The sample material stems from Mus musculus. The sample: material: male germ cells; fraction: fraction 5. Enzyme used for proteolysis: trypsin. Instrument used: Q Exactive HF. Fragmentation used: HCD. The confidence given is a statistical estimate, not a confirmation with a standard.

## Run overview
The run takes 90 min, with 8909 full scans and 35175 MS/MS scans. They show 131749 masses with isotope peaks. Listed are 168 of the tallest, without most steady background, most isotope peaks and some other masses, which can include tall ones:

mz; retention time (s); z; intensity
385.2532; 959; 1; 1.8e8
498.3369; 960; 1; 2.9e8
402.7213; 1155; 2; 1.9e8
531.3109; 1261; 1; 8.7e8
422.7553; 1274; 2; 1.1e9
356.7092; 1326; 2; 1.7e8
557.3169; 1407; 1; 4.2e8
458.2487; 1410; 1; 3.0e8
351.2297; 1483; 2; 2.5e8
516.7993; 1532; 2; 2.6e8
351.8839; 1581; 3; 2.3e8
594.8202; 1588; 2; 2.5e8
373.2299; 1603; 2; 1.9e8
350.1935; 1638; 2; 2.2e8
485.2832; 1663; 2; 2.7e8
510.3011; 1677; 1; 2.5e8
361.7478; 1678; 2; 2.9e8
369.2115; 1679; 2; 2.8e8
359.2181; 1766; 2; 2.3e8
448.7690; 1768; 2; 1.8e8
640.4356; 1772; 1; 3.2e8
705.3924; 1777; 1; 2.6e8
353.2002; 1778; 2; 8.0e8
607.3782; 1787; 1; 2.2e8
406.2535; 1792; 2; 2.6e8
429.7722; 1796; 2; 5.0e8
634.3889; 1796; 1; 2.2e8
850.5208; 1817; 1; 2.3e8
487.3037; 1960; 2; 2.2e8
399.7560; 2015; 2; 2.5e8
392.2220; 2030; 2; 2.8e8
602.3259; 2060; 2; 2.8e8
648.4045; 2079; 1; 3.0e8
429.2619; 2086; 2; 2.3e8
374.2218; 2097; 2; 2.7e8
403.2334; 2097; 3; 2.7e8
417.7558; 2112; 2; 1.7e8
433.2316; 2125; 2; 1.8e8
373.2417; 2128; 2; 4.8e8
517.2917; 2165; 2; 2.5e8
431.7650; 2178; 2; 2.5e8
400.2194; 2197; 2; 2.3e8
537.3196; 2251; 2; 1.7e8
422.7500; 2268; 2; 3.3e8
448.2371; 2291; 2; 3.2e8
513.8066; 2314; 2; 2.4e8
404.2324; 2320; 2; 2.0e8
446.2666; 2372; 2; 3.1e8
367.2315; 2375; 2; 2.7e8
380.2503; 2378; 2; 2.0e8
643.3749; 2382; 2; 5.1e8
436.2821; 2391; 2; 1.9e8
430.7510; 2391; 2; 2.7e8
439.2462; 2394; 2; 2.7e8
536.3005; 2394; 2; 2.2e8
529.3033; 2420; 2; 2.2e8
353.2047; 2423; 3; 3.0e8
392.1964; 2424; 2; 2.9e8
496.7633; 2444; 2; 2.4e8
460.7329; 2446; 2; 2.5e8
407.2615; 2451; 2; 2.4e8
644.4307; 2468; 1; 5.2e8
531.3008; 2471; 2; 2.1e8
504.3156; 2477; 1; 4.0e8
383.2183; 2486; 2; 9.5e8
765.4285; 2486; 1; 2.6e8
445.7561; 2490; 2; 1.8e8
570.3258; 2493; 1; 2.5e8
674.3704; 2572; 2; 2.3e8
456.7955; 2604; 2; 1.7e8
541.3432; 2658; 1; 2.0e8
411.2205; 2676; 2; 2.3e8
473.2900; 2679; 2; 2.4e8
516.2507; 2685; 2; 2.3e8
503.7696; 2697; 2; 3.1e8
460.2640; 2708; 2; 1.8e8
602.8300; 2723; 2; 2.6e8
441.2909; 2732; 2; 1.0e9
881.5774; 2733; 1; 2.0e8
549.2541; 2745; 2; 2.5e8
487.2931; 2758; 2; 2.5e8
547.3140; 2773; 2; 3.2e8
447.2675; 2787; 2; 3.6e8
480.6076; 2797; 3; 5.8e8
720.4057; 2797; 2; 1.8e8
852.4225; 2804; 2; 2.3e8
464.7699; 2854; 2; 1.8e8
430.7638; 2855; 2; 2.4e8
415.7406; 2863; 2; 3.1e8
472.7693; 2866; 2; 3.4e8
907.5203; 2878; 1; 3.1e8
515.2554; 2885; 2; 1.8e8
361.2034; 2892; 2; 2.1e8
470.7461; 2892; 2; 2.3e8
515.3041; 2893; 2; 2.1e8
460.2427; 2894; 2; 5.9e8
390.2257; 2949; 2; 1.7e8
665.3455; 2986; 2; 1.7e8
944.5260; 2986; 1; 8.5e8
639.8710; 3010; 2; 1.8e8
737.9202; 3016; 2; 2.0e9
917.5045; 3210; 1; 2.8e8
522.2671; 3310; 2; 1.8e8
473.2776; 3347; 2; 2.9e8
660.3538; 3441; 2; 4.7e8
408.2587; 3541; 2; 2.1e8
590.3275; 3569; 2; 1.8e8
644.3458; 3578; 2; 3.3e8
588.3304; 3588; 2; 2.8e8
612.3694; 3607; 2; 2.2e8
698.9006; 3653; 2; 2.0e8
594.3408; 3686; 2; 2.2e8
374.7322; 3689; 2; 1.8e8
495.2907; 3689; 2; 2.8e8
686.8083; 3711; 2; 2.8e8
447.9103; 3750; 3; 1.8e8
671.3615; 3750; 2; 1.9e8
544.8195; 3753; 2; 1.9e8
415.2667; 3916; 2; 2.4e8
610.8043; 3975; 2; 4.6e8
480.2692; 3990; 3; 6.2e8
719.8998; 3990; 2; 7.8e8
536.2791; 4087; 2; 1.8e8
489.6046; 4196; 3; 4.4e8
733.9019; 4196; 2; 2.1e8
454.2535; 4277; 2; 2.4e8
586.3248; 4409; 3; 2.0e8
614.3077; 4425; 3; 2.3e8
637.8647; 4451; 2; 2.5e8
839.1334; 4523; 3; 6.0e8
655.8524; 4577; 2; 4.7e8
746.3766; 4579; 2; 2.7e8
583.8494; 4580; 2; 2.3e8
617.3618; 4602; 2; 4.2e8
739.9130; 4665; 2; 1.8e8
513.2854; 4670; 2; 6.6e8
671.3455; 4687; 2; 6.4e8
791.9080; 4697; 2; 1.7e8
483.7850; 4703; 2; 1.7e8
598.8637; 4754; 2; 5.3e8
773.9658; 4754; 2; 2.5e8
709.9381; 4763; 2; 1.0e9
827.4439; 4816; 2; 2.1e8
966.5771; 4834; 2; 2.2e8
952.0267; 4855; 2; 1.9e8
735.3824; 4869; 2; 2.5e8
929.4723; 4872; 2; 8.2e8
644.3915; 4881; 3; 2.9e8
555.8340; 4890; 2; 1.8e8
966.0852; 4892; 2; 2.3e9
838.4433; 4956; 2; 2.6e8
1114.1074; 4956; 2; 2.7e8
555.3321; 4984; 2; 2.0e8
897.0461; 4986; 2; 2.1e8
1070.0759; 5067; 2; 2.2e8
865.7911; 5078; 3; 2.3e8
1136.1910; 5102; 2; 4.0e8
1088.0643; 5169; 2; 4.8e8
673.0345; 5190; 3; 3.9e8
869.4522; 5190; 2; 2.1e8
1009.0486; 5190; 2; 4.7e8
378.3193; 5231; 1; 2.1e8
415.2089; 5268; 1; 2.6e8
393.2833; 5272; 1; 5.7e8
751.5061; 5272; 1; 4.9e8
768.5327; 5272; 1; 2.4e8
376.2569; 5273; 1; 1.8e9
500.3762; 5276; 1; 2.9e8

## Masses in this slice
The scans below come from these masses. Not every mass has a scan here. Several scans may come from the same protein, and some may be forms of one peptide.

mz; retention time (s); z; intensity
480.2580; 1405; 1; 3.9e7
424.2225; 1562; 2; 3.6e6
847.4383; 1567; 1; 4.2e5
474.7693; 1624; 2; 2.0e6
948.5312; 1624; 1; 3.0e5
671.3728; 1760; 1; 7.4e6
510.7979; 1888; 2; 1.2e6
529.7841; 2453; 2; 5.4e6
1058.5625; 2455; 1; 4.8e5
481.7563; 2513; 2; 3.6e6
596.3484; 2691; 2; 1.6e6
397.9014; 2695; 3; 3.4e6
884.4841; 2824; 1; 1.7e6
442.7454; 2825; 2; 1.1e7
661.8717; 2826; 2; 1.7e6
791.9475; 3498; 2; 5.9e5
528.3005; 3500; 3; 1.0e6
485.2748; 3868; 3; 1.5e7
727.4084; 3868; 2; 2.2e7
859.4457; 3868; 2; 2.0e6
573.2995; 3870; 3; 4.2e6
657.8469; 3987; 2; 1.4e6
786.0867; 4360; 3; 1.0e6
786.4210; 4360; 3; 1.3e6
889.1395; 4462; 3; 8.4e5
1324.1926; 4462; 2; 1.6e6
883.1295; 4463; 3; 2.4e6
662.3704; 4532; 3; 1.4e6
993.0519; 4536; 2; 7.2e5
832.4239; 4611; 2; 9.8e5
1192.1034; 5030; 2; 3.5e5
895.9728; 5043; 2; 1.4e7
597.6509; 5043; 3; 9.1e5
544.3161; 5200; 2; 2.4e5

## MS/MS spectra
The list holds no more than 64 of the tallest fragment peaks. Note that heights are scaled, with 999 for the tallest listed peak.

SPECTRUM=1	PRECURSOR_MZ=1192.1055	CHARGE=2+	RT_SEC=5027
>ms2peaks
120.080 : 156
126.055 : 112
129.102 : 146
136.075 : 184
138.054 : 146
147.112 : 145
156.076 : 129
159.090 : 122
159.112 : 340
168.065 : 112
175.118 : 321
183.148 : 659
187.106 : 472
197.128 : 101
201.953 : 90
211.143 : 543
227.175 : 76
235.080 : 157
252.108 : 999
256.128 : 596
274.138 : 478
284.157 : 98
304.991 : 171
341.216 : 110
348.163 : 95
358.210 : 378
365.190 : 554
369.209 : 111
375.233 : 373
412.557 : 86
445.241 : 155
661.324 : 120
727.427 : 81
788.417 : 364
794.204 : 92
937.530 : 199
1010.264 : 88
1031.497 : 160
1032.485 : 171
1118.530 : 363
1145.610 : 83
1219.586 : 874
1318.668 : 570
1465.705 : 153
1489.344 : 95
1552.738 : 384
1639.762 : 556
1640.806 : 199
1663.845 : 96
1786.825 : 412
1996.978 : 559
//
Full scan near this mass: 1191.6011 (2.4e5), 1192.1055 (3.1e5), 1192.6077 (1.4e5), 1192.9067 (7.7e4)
Explained peaks: 120.080 -> imm. F, 159.112 -> a2, 175.118 -> y1, 183.148 -> int LP-CO, 187.106 -> b2, 211.143 -> int LP, 256.128 -> b3-H2O, 274.138 -> b3, 358.210 -> y3-NH3, 369.209 -> b4-H2O, 375.233 -> y3, 445.241 -> int PIFS, 788.417 -> y7, 1031.497 -> y9, 1118.530 -> y10, 1219.586 -> y11, 1318.668 -> y12, 1465.705 -> y13, 1552.738 -> y14, 1639.762 -> y15, 1786.825 -> y16, 1996.978 -> y18
Candidate: SVSLPIFSSFVTSQDENAVSLR
P(correct): 0.99
Runners-up: none found
From: Ribosomal L1 domain-containing protein 1 (Rsl1d1, Q8BVY0)

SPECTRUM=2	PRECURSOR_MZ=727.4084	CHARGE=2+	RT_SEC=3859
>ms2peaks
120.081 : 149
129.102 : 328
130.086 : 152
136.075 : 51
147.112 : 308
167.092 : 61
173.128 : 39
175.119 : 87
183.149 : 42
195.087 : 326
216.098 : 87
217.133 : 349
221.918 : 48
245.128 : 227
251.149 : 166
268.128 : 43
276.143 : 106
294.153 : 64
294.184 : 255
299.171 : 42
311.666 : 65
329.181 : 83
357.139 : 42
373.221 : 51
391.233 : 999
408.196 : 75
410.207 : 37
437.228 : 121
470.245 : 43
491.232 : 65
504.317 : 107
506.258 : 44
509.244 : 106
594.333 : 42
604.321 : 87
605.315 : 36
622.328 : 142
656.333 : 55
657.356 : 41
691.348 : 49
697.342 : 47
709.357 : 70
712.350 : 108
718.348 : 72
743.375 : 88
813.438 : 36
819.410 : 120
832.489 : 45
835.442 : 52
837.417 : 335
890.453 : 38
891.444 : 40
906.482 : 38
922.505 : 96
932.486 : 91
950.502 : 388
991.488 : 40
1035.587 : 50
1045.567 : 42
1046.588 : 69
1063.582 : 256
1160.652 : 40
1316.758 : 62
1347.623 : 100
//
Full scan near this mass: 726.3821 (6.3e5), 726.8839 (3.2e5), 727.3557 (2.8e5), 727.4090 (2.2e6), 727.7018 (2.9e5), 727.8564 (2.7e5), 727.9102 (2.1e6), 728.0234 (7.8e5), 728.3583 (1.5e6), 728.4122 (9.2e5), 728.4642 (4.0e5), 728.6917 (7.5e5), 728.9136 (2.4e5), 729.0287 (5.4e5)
Explained peaks: 120.081 -> imm. F, 129.102 -> y1-H2O, 130.086 -> y1-NH3, 147.112 -> y1, 167.092 -> a2, 195.087 -> b2, 216.098 -> int NT, 217.133 -> int PF-CO, 245.128 -> int PF, 276.143 -> b3-H2O, 294.153 -> b3, 294.184 -> y2, 311.666 -> b6++, 329.181 -> int NTI, 373.221 -> y3-H2O, 391.233 -> y3, 408.196 -> b4, 410.207 -> b8-H2O++, 491.232 -> b5-H2O, 504.317 -> y4, 509.244 -> b5, 594.333 -> a6, 604.321 -> b6-H2O, 622.328 -> b6, 691.348 -> b7-H2O, 709.357 -> b7, 819.410 -> b8-H2O, 832.489 -> y7, 837.417 -> b8, 922.505 -> a9, 932.486 -> b9-H2O, 950.502 -> b9, 1035.587 -> a10, 1045.567 -> b10-H2O, 1063.582 -> b10, 1160.652 -> b11, 1316.758 -> y12
Candidate: HGVNTISQIIPFK
P(correct): 0.99
Runners-up: none found
From: Ribosomal L1 domain-containing protein 1 (Rsl1d1, Q8BVY0)

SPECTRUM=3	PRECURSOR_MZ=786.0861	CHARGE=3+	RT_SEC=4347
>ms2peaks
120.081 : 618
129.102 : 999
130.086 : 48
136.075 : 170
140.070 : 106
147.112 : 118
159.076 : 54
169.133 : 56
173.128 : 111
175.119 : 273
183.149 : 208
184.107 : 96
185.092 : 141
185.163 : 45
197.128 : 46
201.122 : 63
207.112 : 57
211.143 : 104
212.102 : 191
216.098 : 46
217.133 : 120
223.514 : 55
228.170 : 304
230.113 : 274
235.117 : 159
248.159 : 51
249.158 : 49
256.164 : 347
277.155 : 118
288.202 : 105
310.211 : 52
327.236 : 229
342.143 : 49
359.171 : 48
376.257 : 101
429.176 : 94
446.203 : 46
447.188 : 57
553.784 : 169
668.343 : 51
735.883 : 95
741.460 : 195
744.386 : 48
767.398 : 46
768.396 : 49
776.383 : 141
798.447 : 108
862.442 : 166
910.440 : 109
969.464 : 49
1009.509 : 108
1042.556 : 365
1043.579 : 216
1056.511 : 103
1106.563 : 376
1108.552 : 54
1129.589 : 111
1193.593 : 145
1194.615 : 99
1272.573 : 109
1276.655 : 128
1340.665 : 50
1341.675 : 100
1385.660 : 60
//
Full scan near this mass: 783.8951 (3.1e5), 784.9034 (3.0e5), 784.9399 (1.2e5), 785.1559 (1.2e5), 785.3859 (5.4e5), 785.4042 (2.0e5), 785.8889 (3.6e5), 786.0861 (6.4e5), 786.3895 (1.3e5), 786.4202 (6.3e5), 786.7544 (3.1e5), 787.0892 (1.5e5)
Explained peaks: 120.081 -> imm. F, 129.102 -> y1-H2O, 130.086 -> y1-NH3, 147.112 -> y1, 211.143 -> b2-NH3, 228.170 -> b2, 248.159 -> y2, 310.211 -> b3-NH3, 327.236 -> b3, 668.343 -> y5, 767.398 -> y6, 910.440 -> y16++, 969.464 -> y8, 1056.511 -> y9, 1272.573 -> y11, 1385.660 -> y12
Candidate: VKVPLPHSILSESSDVC(cam)LFTK
P(correct): 0.99
Runners-up: none found
From: Ribosomal L1 domain-containing protein 1 (Rsl1d1, Q8BVY0)

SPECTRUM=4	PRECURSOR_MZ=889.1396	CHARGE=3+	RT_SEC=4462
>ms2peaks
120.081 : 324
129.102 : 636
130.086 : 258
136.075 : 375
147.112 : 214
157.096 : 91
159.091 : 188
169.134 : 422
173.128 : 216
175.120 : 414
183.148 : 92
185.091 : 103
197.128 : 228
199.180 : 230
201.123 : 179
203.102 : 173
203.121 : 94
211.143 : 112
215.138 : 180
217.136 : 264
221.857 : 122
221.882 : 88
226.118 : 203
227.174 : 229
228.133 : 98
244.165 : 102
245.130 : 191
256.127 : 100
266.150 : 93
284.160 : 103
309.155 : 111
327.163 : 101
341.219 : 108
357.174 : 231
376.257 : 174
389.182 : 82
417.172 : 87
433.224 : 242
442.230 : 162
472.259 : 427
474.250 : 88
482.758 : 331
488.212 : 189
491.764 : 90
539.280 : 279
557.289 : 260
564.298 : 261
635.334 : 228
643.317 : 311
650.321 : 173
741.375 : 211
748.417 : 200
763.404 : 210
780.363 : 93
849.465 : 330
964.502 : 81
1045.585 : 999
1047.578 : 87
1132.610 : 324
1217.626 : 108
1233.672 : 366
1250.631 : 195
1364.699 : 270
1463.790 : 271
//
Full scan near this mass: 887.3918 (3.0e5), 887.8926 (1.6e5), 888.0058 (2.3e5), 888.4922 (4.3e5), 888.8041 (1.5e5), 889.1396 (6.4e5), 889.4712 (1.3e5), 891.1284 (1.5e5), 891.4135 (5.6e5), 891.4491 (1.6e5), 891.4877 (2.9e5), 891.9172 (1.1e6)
Explained peaks: 129.102 -> y1-H2O, 130.086 -> y1-NH3, 147.112 -> y1, 185.091 -> b2-H2O, 203.102 -> b2, 256.127 -> int PSA, 266.150 -> int SPV-H2O, 284.160 -> int SPV, 309.155 -> int PQT-H2O, 327.163 -> int PQT, 357.174 -> int TPSA, 557.289 -> int PSATSL, 564.298 -> y5, 635.334 -> y6, 741.375 -> b8-H2O, 748.417 -> y7, 849.465 -> y8, 1045.585 -> y10, 1132.610 -> y11, 1233.672 -> y12
Candidate: TTPSATSLPQTVVM(ox)TSPVTLASQTTK as its M+2 isotope
P(correct): 0.45
Runners-up: TTPSATSLP(ox)QTVVMTSPVTLASQTTK as its M+2 isotope (0.40); anything else (0.15)
The doubt is over which residue is modified.
From: Cyclic AMP-dependent transcription factor ATF-1 (Atf1, P81269)

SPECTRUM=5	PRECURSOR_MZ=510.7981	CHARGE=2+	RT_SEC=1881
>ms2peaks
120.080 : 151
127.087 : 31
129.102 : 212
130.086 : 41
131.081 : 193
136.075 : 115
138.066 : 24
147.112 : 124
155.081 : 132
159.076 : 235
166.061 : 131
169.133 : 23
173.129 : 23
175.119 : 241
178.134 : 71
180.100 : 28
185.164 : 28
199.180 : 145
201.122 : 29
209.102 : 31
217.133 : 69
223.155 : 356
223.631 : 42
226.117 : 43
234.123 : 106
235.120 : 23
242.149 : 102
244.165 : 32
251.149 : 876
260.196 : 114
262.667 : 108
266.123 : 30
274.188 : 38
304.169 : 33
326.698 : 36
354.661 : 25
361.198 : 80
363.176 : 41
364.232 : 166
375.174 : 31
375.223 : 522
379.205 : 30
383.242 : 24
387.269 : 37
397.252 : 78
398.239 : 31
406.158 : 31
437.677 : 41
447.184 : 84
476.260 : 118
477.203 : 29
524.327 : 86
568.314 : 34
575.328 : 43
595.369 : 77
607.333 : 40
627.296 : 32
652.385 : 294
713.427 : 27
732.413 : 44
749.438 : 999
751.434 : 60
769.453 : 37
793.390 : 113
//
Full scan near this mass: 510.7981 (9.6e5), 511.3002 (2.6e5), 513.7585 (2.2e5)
Explained peaks: 131.081 -> a2, 159.076 -> b2, 175.119 -> y1, 226.117 -> int PGA, 244.165 -> a3, 266.123 -> int GAH, 274.188 -> y2, 326.698 -> y6++, 363.176 -> int PGAH, 375.223 -> y7++, 379.205 -> int GAHL, 387.269 -> y3, 476.260 -> int PGAHL, 524.327 -> y4, 575.328 -> int PGAHLV, 595.369 -> y5, 652.385 -> y6, 732.413 -> y7-NH3, 749.438 -> y7
Candidate: SALPGAHLVR
P(correct): 0.99
Runners-up: none found
From: Probable RNA/DNA demethylase ALKBH6 (Alkbh6, Q8K2U2)

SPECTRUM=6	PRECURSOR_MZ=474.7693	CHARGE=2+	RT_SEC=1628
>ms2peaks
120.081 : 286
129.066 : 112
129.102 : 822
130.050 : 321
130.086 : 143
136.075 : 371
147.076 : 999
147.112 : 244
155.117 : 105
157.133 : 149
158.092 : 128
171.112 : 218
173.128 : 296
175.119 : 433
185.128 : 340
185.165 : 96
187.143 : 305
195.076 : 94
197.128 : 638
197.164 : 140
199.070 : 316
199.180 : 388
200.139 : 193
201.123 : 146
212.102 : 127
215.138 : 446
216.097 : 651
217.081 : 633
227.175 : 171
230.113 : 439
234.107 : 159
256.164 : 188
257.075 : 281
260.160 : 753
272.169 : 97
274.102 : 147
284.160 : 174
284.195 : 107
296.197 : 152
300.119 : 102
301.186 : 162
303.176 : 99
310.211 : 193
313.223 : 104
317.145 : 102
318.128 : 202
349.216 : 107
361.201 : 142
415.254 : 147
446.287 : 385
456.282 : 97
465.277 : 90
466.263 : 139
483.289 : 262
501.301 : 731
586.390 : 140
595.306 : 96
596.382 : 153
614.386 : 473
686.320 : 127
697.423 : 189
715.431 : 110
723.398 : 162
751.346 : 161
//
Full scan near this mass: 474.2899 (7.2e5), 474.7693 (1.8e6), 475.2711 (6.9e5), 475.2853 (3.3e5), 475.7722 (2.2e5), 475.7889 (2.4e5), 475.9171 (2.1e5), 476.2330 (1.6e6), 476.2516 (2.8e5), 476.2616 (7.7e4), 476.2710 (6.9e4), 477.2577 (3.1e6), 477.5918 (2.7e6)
Explained peaks: 200.139 -> b2, 216.097 -> y2-H2O, 217.081 -> y2-NH3, 234.107 -> y2, 284.160 -> b3-NH3, 301.186 -> b3, 317.145 -> y3-H2O, 318.128 -> y3-NH3, 349.216 -> b7-H2O++, 415.254 -> int TSLL, 456.282 -> int LLTQ, 483.289 -> b5-H2O, 501.301 -> b5, 586.390 -> a6, 614.386 -> b6, 697.423 -> b7-H2O, 715.431 -> b7
Candidate: KATSLLTQS
P(correct): 0.99
Runners-up: none found
From: Ribosomal L1 domain-containing protein 1 (Rsl1d1, Q8BVY0)

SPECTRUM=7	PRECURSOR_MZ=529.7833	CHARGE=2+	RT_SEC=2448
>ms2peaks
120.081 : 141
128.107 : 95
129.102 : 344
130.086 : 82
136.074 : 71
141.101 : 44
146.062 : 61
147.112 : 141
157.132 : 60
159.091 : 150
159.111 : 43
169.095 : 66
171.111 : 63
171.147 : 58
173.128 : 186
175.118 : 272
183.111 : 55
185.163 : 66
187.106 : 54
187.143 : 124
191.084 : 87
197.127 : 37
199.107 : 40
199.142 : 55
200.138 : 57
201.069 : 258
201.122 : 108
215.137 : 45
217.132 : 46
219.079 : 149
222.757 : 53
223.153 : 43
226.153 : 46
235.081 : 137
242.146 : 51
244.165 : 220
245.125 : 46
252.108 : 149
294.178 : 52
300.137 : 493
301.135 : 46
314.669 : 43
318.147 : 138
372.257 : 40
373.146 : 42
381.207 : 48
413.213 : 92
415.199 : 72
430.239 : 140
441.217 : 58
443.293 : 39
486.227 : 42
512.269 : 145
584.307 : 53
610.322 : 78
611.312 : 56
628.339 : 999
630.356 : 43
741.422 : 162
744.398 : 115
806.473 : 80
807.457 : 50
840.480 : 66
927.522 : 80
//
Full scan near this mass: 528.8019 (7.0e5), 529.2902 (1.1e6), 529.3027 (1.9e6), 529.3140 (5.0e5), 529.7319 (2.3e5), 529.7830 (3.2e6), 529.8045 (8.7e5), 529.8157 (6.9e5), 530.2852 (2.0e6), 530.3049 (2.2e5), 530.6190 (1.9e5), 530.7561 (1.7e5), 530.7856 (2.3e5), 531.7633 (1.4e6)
Explained peaks: 141.101 -> int PA-CO, 159.111 -> int SV-CO, 169.095 -> int PA, 171.111 -> int PT-CO, 175.118 -> y1, 187.106 -> int SV, 191.084 -> a2, 199.107 -> int PT, 201.069 -> b2-H2O, 219.079 -> b2, 245.125 -> y2-NH3, 300.137 -> b3-H2O, 314.669 -> y6++, 318.147 -> b3, 413.213 -> y4-NH3, 430.239 -> y4, 610.322 -> y6-H2O, 628.339 -> y6, 741.422 -> y7, 927.522 -> y9
Candidate: MSVLPTPASR
P(correct): 0.99
Runners-up: none found
From: G2 and S phase-expressed protein 1 (Gtse1, Q8R080)

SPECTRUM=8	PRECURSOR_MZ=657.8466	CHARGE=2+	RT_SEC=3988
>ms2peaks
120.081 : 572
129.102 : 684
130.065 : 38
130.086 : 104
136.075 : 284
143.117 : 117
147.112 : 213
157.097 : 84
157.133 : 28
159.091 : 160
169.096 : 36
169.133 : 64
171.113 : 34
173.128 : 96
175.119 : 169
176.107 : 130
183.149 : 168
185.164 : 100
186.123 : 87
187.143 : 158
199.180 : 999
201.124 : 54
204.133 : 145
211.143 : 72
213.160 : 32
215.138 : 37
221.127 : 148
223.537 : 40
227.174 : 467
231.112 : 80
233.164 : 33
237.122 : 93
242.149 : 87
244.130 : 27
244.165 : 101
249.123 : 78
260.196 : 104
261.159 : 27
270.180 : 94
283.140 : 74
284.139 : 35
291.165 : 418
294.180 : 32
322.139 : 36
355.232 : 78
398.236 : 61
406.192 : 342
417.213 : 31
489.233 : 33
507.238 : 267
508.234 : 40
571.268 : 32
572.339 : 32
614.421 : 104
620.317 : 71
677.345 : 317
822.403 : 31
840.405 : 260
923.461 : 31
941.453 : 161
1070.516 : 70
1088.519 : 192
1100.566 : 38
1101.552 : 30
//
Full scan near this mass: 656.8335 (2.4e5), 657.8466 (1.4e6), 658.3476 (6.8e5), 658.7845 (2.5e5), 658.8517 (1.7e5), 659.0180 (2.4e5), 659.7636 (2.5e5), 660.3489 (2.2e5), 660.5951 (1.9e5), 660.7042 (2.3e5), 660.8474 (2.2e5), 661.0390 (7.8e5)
Explained peaks: 120.081 -> imm. F, 129.102 -> y1-H2O, 130.086 -> y1-NH3, 136.075 -> imm. Y, 143.117 -> int GL-CO, 147.112 -> y1, 171.113 -> int GL, 186.123 -> y2-H2O, 187.143 -> int LT-CO, 199.180 -> a2, 204.133 -> y2, 215.138 -> int LT, 221.127 -> int FT-CO, 227.174 -> b2, 231.112 -> int FT-H2O, 233.164 -> int IF-CO, 249.123 -> int FT, 261.159 -> int IF, 291.165 -> y3, 322.139 -> int TYG, 406.192 -> y4, 489.233 -> y5-H2O, 507.238 -> y5, 620.317 -> y6, 677.345 -> y7, 822.403 -> y8-H2O, 840.405 -> y8, 941.453 -> y9, 1070.516 -> y10-H2O, 1088.519 -> y10
Candidate: LIFTYGLTN(deam)SGK
P(correct): 0.99
Runners-up: none found
From: Kinesin-like protein KIF20B (Kif20b, Q80WE4)

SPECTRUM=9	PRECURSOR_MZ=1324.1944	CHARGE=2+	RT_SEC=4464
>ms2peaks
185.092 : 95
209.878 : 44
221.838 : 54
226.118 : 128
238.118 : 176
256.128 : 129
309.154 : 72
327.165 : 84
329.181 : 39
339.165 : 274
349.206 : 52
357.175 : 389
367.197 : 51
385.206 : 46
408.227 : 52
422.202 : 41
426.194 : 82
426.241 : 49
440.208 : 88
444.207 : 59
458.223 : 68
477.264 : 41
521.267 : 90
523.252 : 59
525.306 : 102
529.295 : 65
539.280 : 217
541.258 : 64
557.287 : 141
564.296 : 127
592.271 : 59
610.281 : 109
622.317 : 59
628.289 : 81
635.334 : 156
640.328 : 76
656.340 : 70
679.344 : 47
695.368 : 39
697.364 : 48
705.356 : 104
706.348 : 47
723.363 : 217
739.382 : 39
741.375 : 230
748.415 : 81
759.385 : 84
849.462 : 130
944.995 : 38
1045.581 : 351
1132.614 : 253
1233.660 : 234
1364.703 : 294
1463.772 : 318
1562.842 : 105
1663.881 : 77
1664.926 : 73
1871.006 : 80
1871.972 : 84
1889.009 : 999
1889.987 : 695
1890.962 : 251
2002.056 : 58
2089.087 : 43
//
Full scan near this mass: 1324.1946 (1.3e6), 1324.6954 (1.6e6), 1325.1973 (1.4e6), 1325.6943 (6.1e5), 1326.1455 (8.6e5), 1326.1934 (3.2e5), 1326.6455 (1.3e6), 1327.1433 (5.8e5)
Explained peaks: 185.092 -> b2-H2O, 226.118 -> int PQ, 238.118 -> int PSA-H2O, 256.128 -> int PSA, 309.154 -> int PQT-H2O, 327.165 -> int PQT, 329.181 -> int QTV, 349.206 -> y3, 357.175 -> int TPSA, 385.206 -> int TSPV, 440.208 -> b5-H2O, 444.207 -> int PSATS, 458.223 -> b5, 477.264 -> y4, 541.258 -> b6-H2O, 557.287 -> int PSATSL, 564.296 -> y5, 628.289 -> b7-H2O, 635.334 -> y6, 656.340 -> int PQTVVM, 741.375 -> b8-H2O, 748.415 -> y7, 759.385 -> b8, 849.462 -> y8, 944.995 -> y18++, 1045.581 -> y10, 1132.614 -> y11, 1233.660 -> y12, 1364.703 -> y13, 1463.772 -> y14, 1562.842 -> y15, 1663.881 -> y16, 1871.972 -> y18-NH3, 1889.009 -> y18
Candidate: TTPSATSLPQTVVMTSPVTLASQTTK
P(correct): 0.99
Runners-up: none found
From: Cyclic AMP-dependent transcription factor ATF-1 (Atf1, P81269)

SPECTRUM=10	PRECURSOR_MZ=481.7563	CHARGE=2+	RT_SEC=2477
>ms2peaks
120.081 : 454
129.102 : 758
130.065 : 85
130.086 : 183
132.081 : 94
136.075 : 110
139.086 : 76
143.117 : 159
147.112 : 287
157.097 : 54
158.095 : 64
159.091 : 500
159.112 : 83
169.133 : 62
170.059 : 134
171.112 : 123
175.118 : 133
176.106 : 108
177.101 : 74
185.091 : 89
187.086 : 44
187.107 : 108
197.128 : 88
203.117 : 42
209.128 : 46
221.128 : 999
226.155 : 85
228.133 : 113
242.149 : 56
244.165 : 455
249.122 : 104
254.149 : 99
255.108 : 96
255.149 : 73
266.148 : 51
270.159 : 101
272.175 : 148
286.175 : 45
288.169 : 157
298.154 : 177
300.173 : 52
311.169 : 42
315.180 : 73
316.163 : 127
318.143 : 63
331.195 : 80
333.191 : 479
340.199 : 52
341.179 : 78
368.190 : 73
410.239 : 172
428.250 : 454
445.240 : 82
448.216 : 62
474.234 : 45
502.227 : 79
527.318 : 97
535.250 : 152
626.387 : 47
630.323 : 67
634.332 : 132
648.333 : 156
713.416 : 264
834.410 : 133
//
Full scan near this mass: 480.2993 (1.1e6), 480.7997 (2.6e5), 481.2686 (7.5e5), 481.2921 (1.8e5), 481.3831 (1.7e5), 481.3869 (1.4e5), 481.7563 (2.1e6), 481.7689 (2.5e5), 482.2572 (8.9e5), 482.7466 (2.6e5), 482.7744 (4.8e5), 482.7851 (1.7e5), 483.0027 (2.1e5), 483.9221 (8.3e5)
Explained peaks: 129.102 -> y1-H2O, 130.086 -> y1-NH3, 147.112 -> y1, 159.091 -> imm. W, 298.154 -> b2-NH3, 315.180 -> b2, 316.163 -> y2-NH3, 333.191 -> y2, 448.216 -> y3, 502.227 -> int WISD, 535.250 -> y4, 630.323 -> b5, 648.333 -> y5, 834.410 -> y6
Candidate: KWISDWK
P(correct): 0.99
Runners-up: none found
From: Eukaryotic translation initiation factor 3 subunit M (Eif3m, Q99JX4)

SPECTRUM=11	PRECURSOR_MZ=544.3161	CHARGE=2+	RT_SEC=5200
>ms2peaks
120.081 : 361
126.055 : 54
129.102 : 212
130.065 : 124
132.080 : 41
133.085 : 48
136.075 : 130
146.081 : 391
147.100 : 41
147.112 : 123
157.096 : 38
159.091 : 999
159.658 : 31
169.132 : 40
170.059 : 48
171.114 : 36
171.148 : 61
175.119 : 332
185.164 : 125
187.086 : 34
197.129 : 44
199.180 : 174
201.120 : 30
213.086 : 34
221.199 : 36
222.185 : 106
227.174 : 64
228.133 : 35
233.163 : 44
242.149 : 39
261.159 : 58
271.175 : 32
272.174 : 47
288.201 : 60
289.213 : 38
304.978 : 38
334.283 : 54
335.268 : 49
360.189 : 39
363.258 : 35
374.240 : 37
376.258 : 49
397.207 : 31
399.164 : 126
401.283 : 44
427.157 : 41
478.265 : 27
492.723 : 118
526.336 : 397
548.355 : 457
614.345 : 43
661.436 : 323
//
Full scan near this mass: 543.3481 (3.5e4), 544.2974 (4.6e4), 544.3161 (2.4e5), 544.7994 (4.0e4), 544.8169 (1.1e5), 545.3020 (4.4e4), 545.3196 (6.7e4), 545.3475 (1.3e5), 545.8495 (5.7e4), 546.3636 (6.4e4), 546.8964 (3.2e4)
Explained peaks: -
Candidate: no peptide assigned

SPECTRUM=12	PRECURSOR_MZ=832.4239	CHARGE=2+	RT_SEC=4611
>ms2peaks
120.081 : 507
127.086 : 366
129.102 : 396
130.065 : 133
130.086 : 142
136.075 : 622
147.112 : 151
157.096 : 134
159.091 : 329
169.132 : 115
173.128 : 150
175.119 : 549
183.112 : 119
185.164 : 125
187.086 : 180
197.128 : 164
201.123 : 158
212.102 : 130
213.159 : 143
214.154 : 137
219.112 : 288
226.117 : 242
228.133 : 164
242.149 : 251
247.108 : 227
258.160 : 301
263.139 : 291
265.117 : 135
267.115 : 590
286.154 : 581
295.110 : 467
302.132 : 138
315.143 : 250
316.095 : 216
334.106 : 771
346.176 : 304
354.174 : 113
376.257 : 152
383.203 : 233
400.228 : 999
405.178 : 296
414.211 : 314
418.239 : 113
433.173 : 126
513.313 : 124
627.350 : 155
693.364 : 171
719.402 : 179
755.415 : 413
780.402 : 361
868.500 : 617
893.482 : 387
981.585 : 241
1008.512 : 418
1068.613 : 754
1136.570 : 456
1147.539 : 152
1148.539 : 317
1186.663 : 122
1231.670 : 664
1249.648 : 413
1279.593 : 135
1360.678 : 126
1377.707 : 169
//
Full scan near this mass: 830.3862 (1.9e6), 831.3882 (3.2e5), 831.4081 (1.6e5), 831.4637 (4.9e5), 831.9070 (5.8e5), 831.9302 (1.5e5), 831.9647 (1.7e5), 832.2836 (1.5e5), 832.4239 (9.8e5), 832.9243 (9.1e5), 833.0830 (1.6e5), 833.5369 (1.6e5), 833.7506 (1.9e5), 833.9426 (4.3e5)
Explained peaks: 136.075 -> imm. Y, 175.119 -> y1, 286.154 -> y2-NH3, 302.132 -> int SDV, 316.095 -> b3-H2O, 334.106 -> b3, 383.203 -> y3-NH3, 400.228 -> y3, 405.178 -> a4, 433.173 -> b4, 513.313 -> y4, 627.350 -> y5, 755.415 -> y6, 868.500 -> y7, 981.585 -> y8, 1068.613 -> y9, 1231.670 -> y10
Candidate: MSDVYSILQNIPQR
P(correct): 0.99
Runners-up: none found
From: Exostosin-2 (Ext2, P70428)

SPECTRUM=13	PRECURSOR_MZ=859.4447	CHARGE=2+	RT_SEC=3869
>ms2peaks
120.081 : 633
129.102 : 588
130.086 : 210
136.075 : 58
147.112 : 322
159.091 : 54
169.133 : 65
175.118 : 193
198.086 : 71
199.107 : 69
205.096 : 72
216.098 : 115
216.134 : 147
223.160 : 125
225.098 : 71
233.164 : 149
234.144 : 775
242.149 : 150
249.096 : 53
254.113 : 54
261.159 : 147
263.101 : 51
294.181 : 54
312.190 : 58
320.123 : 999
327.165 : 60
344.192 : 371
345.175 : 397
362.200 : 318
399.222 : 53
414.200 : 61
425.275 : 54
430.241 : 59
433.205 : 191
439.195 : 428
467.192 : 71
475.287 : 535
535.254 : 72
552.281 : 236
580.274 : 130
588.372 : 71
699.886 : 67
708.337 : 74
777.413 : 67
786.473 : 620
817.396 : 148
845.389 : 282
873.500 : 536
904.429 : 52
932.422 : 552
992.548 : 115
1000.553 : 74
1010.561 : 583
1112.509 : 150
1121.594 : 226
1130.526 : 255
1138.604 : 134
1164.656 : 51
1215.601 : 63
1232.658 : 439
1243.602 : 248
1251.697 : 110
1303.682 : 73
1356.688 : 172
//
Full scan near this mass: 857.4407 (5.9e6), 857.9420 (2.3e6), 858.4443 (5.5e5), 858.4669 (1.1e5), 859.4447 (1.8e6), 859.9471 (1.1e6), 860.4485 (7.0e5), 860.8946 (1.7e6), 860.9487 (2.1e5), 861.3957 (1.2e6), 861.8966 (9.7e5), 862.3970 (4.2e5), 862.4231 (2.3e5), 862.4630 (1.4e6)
Explained peaks: 120.081 -> imm. F, 129.102 -> y1-H2O, 130.086 -> y1-NH3, 147.112 -> y1, 198.086 -> int QS-H2O, 199.107 -> int PT, 205.096 -> b2, 216.098 -> int QS, 216.134 -> y2-H2O, 225.098 -> int HS, 233.164 -> int FL-CO, 234.144 -> y2, 242.149 -> int LQ, 261.159 -> int FL, 263.101 -> int DF, 294.181 -> int PTI-H2O, 312.190 -> int PTI, 320.123 -> b3, 344.192 -> y3-H2O, 345.175 -> y3-NH3, 362.200 -> y3, 399.222 -> int SPTI, 414.200 -> b7-H2O++, 425.275 -> int PTIL, 433.205 -> int GDFL, 439.195 -> a4, 467.192 -> b4, 475.287 -> y4, 552.281 -> a5, 580.274 -> b5, 588.372 -> y5, 699.886 -> y12++, 708.337 -> b6, 786.473 -> y7, 817.396 -> a7, 845.389 -> b7, 873.500 -> y8, 904.429 -> a8, 932.422 -> b8, 992.548 -> y9-H2O, 1010.561 -> y9, 1112.509 -> b10-H2O, 1121.594 -> y10-NH3, 1130.526 -> b10, 1138.604 -> y10, 1243.602 -> b11, 1251.697 -> y11, 1356.688 -> b12
Candidate: FGDFLQHSPTILQSK
P(correct): 0.99
Runners-up: none found
From: Kinesin-like protein KIF20B (Kif20b, Q80WE4)

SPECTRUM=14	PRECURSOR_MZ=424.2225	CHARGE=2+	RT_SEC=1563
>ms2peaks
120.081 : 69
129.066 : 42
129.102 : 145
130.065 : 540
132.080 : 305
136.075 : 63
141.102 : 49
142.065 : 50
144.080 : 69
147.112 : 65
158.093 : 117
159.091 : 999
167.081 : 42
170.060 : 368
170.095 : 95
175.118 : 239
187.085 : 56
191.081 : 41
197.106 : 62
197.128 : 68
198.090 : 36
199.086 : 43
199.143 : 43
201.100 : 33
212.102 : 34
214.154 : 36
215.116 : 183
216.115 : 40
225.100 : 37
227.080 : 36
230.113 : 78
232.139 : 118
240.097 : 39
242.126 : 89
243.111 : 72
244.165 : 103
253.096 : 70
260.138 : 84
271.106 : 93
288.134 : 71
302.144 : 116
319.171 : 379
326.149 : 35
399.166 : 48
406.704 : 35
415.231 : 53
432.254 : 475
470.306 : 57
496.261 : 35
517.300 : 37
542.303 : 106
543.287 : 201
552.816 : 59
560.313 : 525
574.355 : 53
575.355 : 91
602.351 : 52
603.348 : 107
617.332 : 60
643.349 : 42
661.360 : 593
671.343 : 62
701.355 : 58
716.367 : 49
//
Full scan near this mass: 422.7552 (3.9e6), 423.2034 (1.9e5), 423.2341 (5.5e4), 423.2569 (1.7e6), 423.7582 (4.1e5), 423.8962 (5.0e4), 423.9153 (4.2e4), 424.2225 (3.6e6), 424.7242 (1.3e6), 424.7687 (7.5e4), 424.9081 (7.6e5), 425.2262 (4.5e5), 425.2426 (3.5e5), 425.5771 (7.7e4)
Explained peaks: 158.093 -> y1-NH3, 159.091 -> imm. W, 175.118 -> y1, 212.102 -> int TQ-H2O, 215.116 -> y2-NH3, 230.113 -> int TQ, 232.139 -> y2, 260.138 -> a2, 288.134 -> b2, 302.144 -> y3-NH3, 319.171 -> y3, 399.166 -> b3-NH3, 415.231 -> y4-NH3, 432.254 -> y4, 542.303 -> y5-H2O, 543.287 -> y5-NH3, 560.313 -> y5, 643.349 -> y6-H2O, 661.360 -> y6
Candidate: WTQLSGR
P(correct): 0.99
Runners-up: none found
From: Probable RNA/DNA demethylase ALKBH6 (Alkbh6, Q8K2U2)

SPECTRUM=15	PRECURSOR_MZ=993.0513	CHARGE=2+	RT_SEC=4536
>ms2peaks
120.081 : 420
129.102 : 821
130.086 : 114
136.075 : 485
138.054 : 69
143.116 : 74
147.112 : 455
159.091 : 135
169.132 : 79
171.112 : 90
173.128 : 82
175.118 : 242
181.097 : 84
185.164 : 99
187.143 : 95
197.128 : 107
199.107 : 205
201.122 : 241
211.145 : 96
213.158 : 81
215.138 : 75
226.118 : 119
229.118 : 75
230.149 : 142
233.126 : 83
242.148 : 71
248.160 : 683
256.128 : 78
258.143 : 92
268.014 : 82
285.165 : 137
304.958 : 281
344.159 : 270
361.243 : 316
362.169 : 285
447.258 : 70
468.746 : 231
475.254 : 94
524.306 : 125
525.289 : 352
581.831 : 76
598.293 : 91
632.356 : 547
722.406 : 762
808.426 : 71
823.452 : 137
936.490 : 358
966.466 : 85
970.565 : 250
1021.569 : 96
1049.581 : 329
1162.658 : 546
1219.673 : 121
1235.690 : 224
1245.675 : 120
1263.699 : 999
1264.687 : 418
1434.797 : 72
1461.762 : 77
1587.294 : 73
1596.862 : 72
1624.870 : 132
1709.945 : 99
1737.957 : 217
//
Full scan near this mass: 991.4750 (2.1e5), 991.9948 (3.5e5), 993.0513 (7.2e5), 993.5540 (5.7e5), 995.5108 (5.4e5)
Explained peaks: 129.102 -> y1-H2O, 130.086 -> y1-NH3, 136.075 -> imm. Y, 147.112 -> y1, 171.112 -> int TP-CO, 181.097 -> int TP-H2O, 187.143 -> int LT-CO, 197.128 -> int LT-H2O, 199.107 -> int TP, 211.145 -> int PL, 215.138 -> int LT, 226.118 -> int QP, 230.149 -> y2-H2O, 242.148 -> int LQ, 248.160 -> y2, 285.165 -> b2, 344.159 -> int PTY-H2O, 361.243 -> y3, 362.169 -> int PTY, 468.746 -> b8++, 475.254 -> int PTYI, 524.306 -> y4, 525.289 -> b9++, 581.831 -> b10++, 598.293 -> b5, 632.356 -> b11++, 722.406 -> y6, 808.426 -> b7, 823.452 -> y7, 936.490 -> b8, 1021.569 -> a9, 1049.581 -> b9, 1162.658 -> b10, 1245.675 -> b11-H2O, 1263.699 -> b11, 1596.862 -> a14, 1624.870 -> b14, 1709.945 -> a15, 1737.957 -> b15
Candidate: RQPESPLQLLTPTYITK
P(correct): 0.99
Runners-up: none found
From: Sentrin-specific protease 8 (Senp8, Q9D2Z4)

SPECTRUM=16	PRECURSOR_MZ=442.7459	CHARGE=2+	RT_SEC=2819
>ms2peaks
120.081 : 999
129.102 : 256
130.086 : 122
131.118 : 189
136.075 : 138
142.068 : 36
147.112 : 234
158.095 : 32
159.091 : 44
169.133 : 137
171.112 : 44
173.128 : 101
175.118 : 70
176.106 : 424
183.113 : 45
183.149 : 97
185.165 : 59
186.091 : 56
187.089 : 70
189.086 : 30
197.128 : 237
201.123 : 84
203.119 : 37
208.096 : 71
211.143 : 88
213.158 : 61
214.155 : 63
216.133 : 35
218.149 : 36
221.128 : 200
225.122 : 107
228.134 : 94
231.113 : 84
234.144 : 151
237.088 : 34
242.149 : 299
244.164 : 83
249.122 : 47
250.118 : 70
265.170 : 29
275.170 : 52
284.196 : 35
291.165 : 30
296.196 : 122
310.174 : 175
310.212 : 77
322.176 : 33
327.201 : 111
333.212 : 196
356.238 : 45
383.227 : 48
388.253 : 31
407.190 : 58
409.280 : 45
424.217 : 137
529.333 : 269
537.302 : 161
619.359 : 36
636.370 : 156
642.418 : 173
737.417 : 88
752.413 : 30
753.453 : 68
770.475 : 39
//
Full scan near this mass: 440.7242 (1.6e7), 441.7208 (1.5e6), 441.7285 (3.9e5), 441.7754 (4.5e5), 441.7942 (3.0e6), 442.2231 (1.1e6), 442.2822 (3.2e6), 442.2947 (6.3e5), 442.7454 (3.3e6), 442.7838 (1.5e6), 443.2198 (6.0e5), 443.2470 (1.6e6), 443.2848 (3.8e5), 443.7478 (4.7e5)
Explained peaks: 120.081 -> imm. F, 129.102 -> y1-H2O, 130.086 -> y1-NH3, 136.075 -> imm. Y, 147.112 -> y1, 221.128 -> a2, 231.113 -> b2-H2O, 249.122 -> b2, 310.174 -> y2, 327.201 -> int VLN, 407.190 -> y3-NH3, 424.217 -> y3, 537.302 -> y4, 636.370 -> y5, 737.417 -> y6
Candidate: FTVLNYK
P(correct): 0.99
Runners-up: none found
From: Prostaglandin reductase 2 (Ptgr2, Q8VDQ1)

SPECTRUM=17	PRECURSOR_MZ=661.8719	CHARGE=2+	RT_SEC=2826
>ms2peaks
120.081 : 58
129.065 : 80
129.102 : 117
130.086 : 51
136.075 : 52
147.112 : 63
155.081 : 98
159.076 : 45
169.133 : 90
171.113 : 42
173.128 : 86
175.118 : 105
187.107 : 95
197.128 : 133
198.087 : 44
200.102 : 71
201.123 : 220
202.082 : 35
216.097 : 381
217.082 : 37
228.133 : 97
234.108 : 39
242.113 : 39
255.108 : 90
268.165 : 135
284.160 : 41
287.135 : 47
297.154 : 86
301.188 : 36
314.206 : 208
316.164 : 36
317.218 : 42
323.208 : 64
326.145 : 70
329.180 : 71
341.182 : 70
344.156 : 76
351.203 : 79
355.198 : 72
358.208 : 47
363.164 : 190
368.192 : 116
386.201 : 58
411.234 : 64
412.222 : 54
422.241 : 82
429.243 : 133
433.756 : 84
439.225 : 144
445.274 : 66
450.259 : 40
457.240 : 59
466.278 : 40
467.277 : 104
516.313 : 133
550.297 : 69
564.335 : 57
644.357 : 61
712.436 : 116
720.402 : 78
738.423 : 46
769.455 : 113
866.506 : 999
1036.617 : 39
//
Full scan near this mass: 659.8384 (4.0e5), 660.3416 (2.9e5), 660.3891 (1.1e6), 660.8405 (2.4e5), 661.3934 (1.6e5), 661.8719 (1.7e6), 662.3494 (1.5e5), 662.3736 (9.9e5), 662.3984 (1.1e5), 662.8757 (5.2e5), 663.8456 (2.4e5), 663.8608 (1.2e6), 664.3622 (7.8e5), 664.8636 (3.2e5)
Explained peaks: 129.065 -> b2, 129.102 -> y1-H2O, 130.086 -> y1-NH3, 147.112 -> y1, 198.087 -> int ASG-H2O, 200.102 -> b3, 216.097 -> int ASG, 268.165 -> int GLP, 287.135 -> b4, 317.218 -> y3, 326.145 -> b5-H2O, 329.180 -> int ASGL, 344.156 -> b5, 351.203 -> int PGPV, 355.198 -> int SGLP, 422.241 -> int PGPVA, 429.243 -> a6, 433.756 -> y9++, 439.225 -> b6-H2O, 445.274 -> y4, 457.240 -> b6, 516.313 -> y5, 550.297 -> int PGPVAQ, 712.436 -> y7, 769.455 -> y8, 866.506 -> y9, 1036.617 -> y11
Candidate: GAASGLPGPVAQGLK
P(correct): 0.99
Runners-up: none found
From: Importin-9 (Ipo9, Q91YE6)

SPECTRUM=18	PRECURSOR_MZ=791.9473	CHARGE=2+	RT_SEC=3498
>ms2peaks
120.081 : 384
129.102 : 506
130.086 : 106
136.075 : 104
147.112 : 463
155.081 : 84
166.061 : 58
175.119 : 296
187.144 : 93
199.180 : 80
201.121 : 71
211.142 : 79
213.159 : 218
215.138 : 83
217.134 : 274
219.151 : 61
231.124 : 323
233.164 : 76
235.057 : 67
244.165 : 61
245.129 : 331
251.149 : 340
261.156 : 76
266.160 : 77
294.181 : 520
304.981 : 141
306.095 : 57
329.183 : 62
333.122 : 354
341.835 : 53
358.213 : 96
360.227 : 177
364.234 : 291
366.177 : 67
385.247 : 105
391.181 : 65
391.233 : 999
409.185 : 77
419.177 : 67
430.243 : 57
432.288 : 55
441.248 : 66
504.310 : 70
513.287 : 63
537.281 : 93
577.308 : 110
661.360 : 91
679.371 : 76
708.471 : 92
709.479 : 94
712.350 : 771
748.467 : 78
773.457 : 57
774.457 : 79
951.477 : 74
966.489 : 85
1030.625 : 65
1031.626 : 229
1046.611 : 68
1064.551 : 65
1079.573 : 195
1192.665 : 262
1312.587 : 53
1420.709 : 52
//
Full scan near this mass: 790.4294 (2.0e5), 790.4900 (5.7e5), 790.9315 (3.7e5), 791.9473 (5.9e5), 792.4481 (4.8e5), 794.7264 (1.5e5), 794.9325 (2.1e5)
Compared with scan 2, this peptide measures about 129.08 Da heavier. Recurring here: scan 2's y1, y2, y3 and y4. Shifted by that mass: scan 2's b4 to 537.281 (b5 here), b8 to 966.489 (b9 here), b9 to 1079.573 (b10 here), b10 to 1192.665 (b11 here).
Explained peaks: 120.081 -> imm. F, 129.102 -> y1-H2O, 130.086 -> y1-NH3, 147.112 -> y1, 266.160 -> b2, 294.181 -> y2, 329.183 -> int ISQ, 358.213 -> int IPF, 391.233 -> y3, 409.185 -> int HGVN(deam), 504.310 -> y4, 537.281 -> b5, 966.489 -> b9, 1046.611 -> y9, 1079.573 -> b10, 1192.665 -> b11
Candidate: KHGVN(deam)TISQIIPFK
P(correct): 0.95
Runners-up: none found
From: Ribosomal L1 domain-containing protein 1 (Rsl1d1, Q8BVY0)

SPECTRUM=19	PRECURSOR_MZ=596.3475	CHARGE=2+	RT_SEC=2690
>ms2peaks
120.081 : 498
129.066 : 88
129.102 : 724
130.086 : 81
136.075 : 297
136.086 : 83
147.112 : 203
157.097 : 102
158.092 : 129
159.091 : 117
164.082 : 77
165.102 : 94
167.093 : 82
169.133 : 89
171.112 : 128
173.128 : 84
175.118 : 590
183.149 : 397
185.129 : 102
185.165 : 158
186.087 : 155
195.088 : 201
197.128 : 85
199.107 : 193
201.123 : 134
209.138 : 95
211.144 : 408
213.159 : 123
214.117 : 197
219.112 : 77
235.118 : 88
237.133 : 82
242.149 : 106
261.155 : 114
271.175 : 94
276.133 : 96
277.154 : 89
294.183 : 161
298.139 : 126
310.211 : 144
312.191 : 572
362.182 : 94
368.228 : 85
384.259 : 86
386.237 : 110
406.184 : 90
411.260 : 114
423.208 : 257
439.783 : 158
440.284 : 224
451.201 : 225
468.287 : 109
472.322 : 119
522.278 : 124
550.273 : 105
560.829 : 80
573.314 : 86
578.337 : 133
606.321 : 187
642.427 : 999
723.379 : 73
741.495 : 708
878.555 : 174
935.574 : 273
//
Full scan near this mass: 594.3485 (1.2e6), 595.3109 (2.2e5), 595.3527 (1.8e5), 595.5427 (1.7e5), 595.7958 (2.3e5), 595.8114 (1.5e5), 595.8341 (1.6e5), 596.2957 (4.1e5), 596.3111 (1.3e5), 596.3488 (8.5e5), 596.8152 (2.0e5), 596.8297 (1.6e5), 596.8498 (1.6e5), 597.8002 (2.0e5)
Explained peaks: 129.066 -> b2, 158.092 -> y1-NH3, 175.118 -> y1, 242.149 -> int GLA, 271.175 -> y2-NH3, 384.259 -> y3-NH3, 423.208 -> a5, 439.783 -> y8++, 451.201 -> b5, 468.287 -> y9++, 472.322 -> y4, 522.278 -> a6, 550.273 -> b6, 560.829 -> y11++, 642.427 -> y6, 741.495 -> y7, 878.555 -> y8, 935.574 -> y9
Candidate: AGQGHVGLALLR
P(correct): 0.99
Runners-up: none found
From: Iron-sulfur cluster assembly factor IBA57, mitochondrial (Iba57, Q8CAK1)

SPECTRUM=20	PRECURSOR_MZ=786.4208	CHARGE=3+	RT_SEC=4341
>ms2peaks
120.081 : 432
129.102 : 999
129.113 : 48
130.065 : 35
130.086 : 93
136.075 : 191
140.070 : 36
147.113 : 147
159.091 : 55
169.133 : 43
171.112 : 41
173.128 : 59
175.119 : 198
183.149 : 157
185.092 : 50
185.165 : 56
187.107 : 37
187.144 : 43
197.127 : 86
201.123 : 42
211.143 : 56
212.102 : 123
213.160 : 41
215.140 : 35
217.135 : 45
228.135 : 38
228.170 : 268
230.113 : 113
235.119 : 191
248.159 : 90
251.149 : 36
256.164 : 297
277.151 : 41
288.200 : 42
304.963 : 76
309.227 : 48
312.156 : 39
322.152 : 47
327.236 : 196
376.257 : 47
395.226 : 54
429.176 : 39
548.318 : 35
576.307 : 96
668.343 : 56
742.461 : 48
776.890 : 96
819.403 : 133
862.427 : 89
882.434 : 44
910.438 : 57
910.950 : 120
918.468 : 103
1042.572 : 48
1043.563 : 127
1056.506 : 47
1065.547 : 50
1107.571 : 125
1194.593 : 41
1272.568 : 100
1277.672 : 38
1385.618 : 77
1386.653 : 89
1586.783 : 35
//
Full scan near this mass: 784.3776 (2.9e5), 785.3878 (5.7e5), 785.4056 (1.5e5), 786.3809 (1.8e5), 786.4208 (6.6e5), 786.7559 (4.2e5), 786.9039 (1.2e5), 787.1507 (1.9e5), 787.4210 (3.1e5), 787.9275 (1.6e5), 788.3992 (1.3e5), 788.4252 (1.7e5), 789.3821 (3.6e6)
Explained peaks: 120.081 -> imm. F, 129.102 -> y1-H2O, 130.086 -> y1-NH3, 147.113 -> y1, 211.143 -> b2-NH3, 228.170 -> b2, 248.159 -> y2, 309.227 -> b3-H2O, 322.152 -> int PHS, 327.236 -> b3, 395.226 -> y3, 548.318 -> int PHSIL, 668.343 -> y5, 882.434 -> y7, 910.438 -> y16++, 1056.506 -> y9, 1272.568 -> y11
Candidate: VKVPLPHSILSESSDVC(cam)LFTK as its M+1 isotope
P(correct): 0.99
Runners-up: none found
From: Ribosomal L1 domain-containing protein 1 (Rsl1d1, Q8BVY0)

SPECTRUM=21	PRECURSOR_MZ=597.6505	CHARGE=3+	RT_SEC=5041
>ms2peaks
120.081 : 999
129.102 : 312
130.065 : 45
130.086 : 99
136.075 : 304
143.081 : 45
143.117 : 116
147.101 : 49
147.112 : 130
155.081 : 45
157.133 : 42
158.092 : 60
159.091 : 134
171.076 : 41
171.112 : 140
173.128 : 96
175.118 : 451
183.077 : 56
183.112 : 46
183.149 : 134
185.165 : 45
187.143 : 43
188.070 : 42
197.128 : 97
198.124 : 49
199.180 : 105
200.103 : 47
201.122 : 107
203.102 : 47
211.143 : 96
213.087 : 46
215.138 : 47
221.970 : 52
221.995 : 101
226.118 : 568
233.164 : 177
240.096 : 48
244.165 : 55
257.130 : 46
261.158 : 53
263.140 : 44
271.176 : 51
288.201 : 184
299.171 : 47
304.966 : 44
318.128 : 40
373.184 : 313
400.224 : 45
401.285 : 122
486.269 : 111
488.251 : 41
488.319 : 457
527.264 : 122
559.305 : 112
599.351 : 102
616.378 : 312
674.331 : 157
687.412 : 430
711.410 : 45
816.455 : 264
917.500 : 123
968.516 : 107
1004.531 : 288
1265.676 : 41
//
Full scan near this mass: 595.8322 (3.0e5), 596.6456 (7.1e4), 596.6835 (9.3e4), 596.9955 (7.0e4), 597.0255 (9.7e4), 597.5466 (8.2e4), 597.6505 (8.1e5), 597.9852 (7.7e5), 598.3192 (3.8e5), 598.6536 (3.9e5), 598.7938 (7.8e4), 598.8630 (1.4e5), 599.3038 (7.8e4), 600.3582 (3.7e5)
Explained peaks: 120.081 -> imm. F, 143.117 -> a2, 158.092 -> y1-NH3, 171.112 -> b2, 173.128 -> int LS-CO, 175.118 -> y1, 183.112 -> int LS-H2O, 198.124 -> int PQ-CO, 200.103 -> int AQ, 201.122 -> int LS, 226.118 -> int PQ, 233.164 -> int FL-CO, 261.158 -> int FL, 271.176 -> y2-NH3, 288.201 -> y2, 318.128 -> int STE, 373.184 -> int PQF, 400.224 -> y7-NH3++, 401.285 -> y3, 486.269 -> int PQFL, 488.319 -> y4, 527.264 -> b5, 559.305 -> y10++, 599.351 -> y5-NH3, 616.378 -> y5, 674.331 -> b6, 687.412 -> y6, 816.455 -> y7, 917.500 -> y8, 1004.531 -> y9
Candidate: LGMPQFLSTEAQSLLR
P(correct): 0.99
Runners-up: none found
From: Ribosomal protein S6 kinase alpha-1 (Rps6ka1, P18653)

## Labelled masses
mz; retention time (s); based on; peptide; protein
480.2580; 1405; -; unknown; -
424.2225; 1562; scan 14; WTQLSGR; Alkbh6
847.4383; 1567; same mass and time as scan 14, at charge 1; WTQLSGR; Alkbh6
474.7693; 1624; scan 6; KATSLLTQS; Rsl1d1
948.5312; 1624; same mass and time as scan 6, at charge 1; KATSLLTQS; Rsl1d1
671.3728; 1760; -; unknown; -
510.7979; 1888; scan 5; SALPGAHLVR; Alkbh6
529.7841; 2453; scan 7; MSVLPTPASR; Gtse1
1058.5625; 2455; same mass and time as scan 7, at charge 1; MSVLPTPASR; Gtse1
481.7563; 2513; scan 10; KWISDWK; Eif3m
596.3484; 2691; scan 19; AGQGHVGLALLR; Iba57
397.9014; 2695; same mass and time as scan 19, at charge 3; AGQGHVGLALLR; Iba57
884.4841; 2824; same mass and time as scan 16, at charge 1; FTVLNYK; Ptgr2
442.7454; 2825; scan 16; FTVLNYK; Ptgr2
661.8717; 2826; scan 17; GAASGLPGPVAQGLK; Ipo9
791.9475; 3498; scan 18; KHGVN(deam)TISQIIPFK; Rsl1d1
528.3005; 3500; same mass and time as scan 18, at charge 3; KHGVN(deam)TISQIIPFK; Rsl1d1
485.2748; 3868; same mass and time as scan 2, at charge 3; HGVNTISQIIPFK; Rsl1d1
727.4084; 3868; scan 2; HGVNTISQIIPFK; Rsl1d1
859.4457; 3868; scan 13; FGDFLQHSPTILQSK; Kif20b
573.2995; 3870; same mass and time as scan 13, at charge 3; FGDFLQHSPTILQSK; Kif20b
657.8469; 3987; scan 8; LIFTYGLTN(deam)SGK; Kif20b
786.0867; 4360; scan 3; VKVPLPHSILSESSDVC(cam)LFTK; Rsl1d1
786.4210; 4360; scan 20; VKVPLPHSILSESSDVC(cam)LFTK as its M+1 isotope; Rsl1d1
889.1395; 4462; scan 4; TTPSATSLPQTVVM(ox)TSPVTLASQTTK as its M+2 isotope (site uncertain); Atf1
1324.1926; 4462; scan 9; TTPSATSLPQTVVMTSPVTLASQTTK; Atf1
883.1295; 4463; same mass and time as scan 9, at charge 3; TTPSATSLPQTVVMTSPVTLASQTTK; Atf1
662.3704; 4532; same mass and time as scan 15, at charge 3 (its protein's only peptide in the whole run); RQPESPLQLLTPTYITK; Senp8 (rests on one peptide)
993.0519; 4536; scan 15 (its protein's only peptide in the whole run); RQPESPLQLLTPTYITK; Senp8 (rests on one peptide)
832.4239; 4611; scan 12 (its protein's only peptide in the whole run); MSDVYSILQNIPQR; Ext2 (rests on one peptide)
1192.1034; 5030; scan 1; SVSLPIFSSFVTSQDENAVSLR; Rsl1d1
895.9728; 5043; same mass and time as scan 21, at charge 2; LGMPQFLSTEAQSLLR; Rps6ka1
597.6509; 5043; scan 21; LGMPQFLSTEAQSLLR; Rps6ka1
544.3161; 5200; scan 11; unknown; -

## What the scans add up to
- Scans 1, 2, 3, 6, 18 and 20: 5 peptides of Ribosomal L1 domain-containing protein 1 (Rsl1d1, Q8BVY0). These scans cover residues 80-100, 119-132, 257-278 and 308-316 of its 452 residues.
- Scans 5 and 14: 2 peptides of Probable RNA/DNA demethylase ALKBH6 (Alkbh6, Q8K2U2). These scans cover residues 50-56 and 206-215 of its 238 residues.
- Scans 8 and 13: 2 peptides of Kinesin-like protein KIF20B (Kif20b, Q80WE4). These scans cover residues 147-158 and 1687-1701 of its 1774 residues.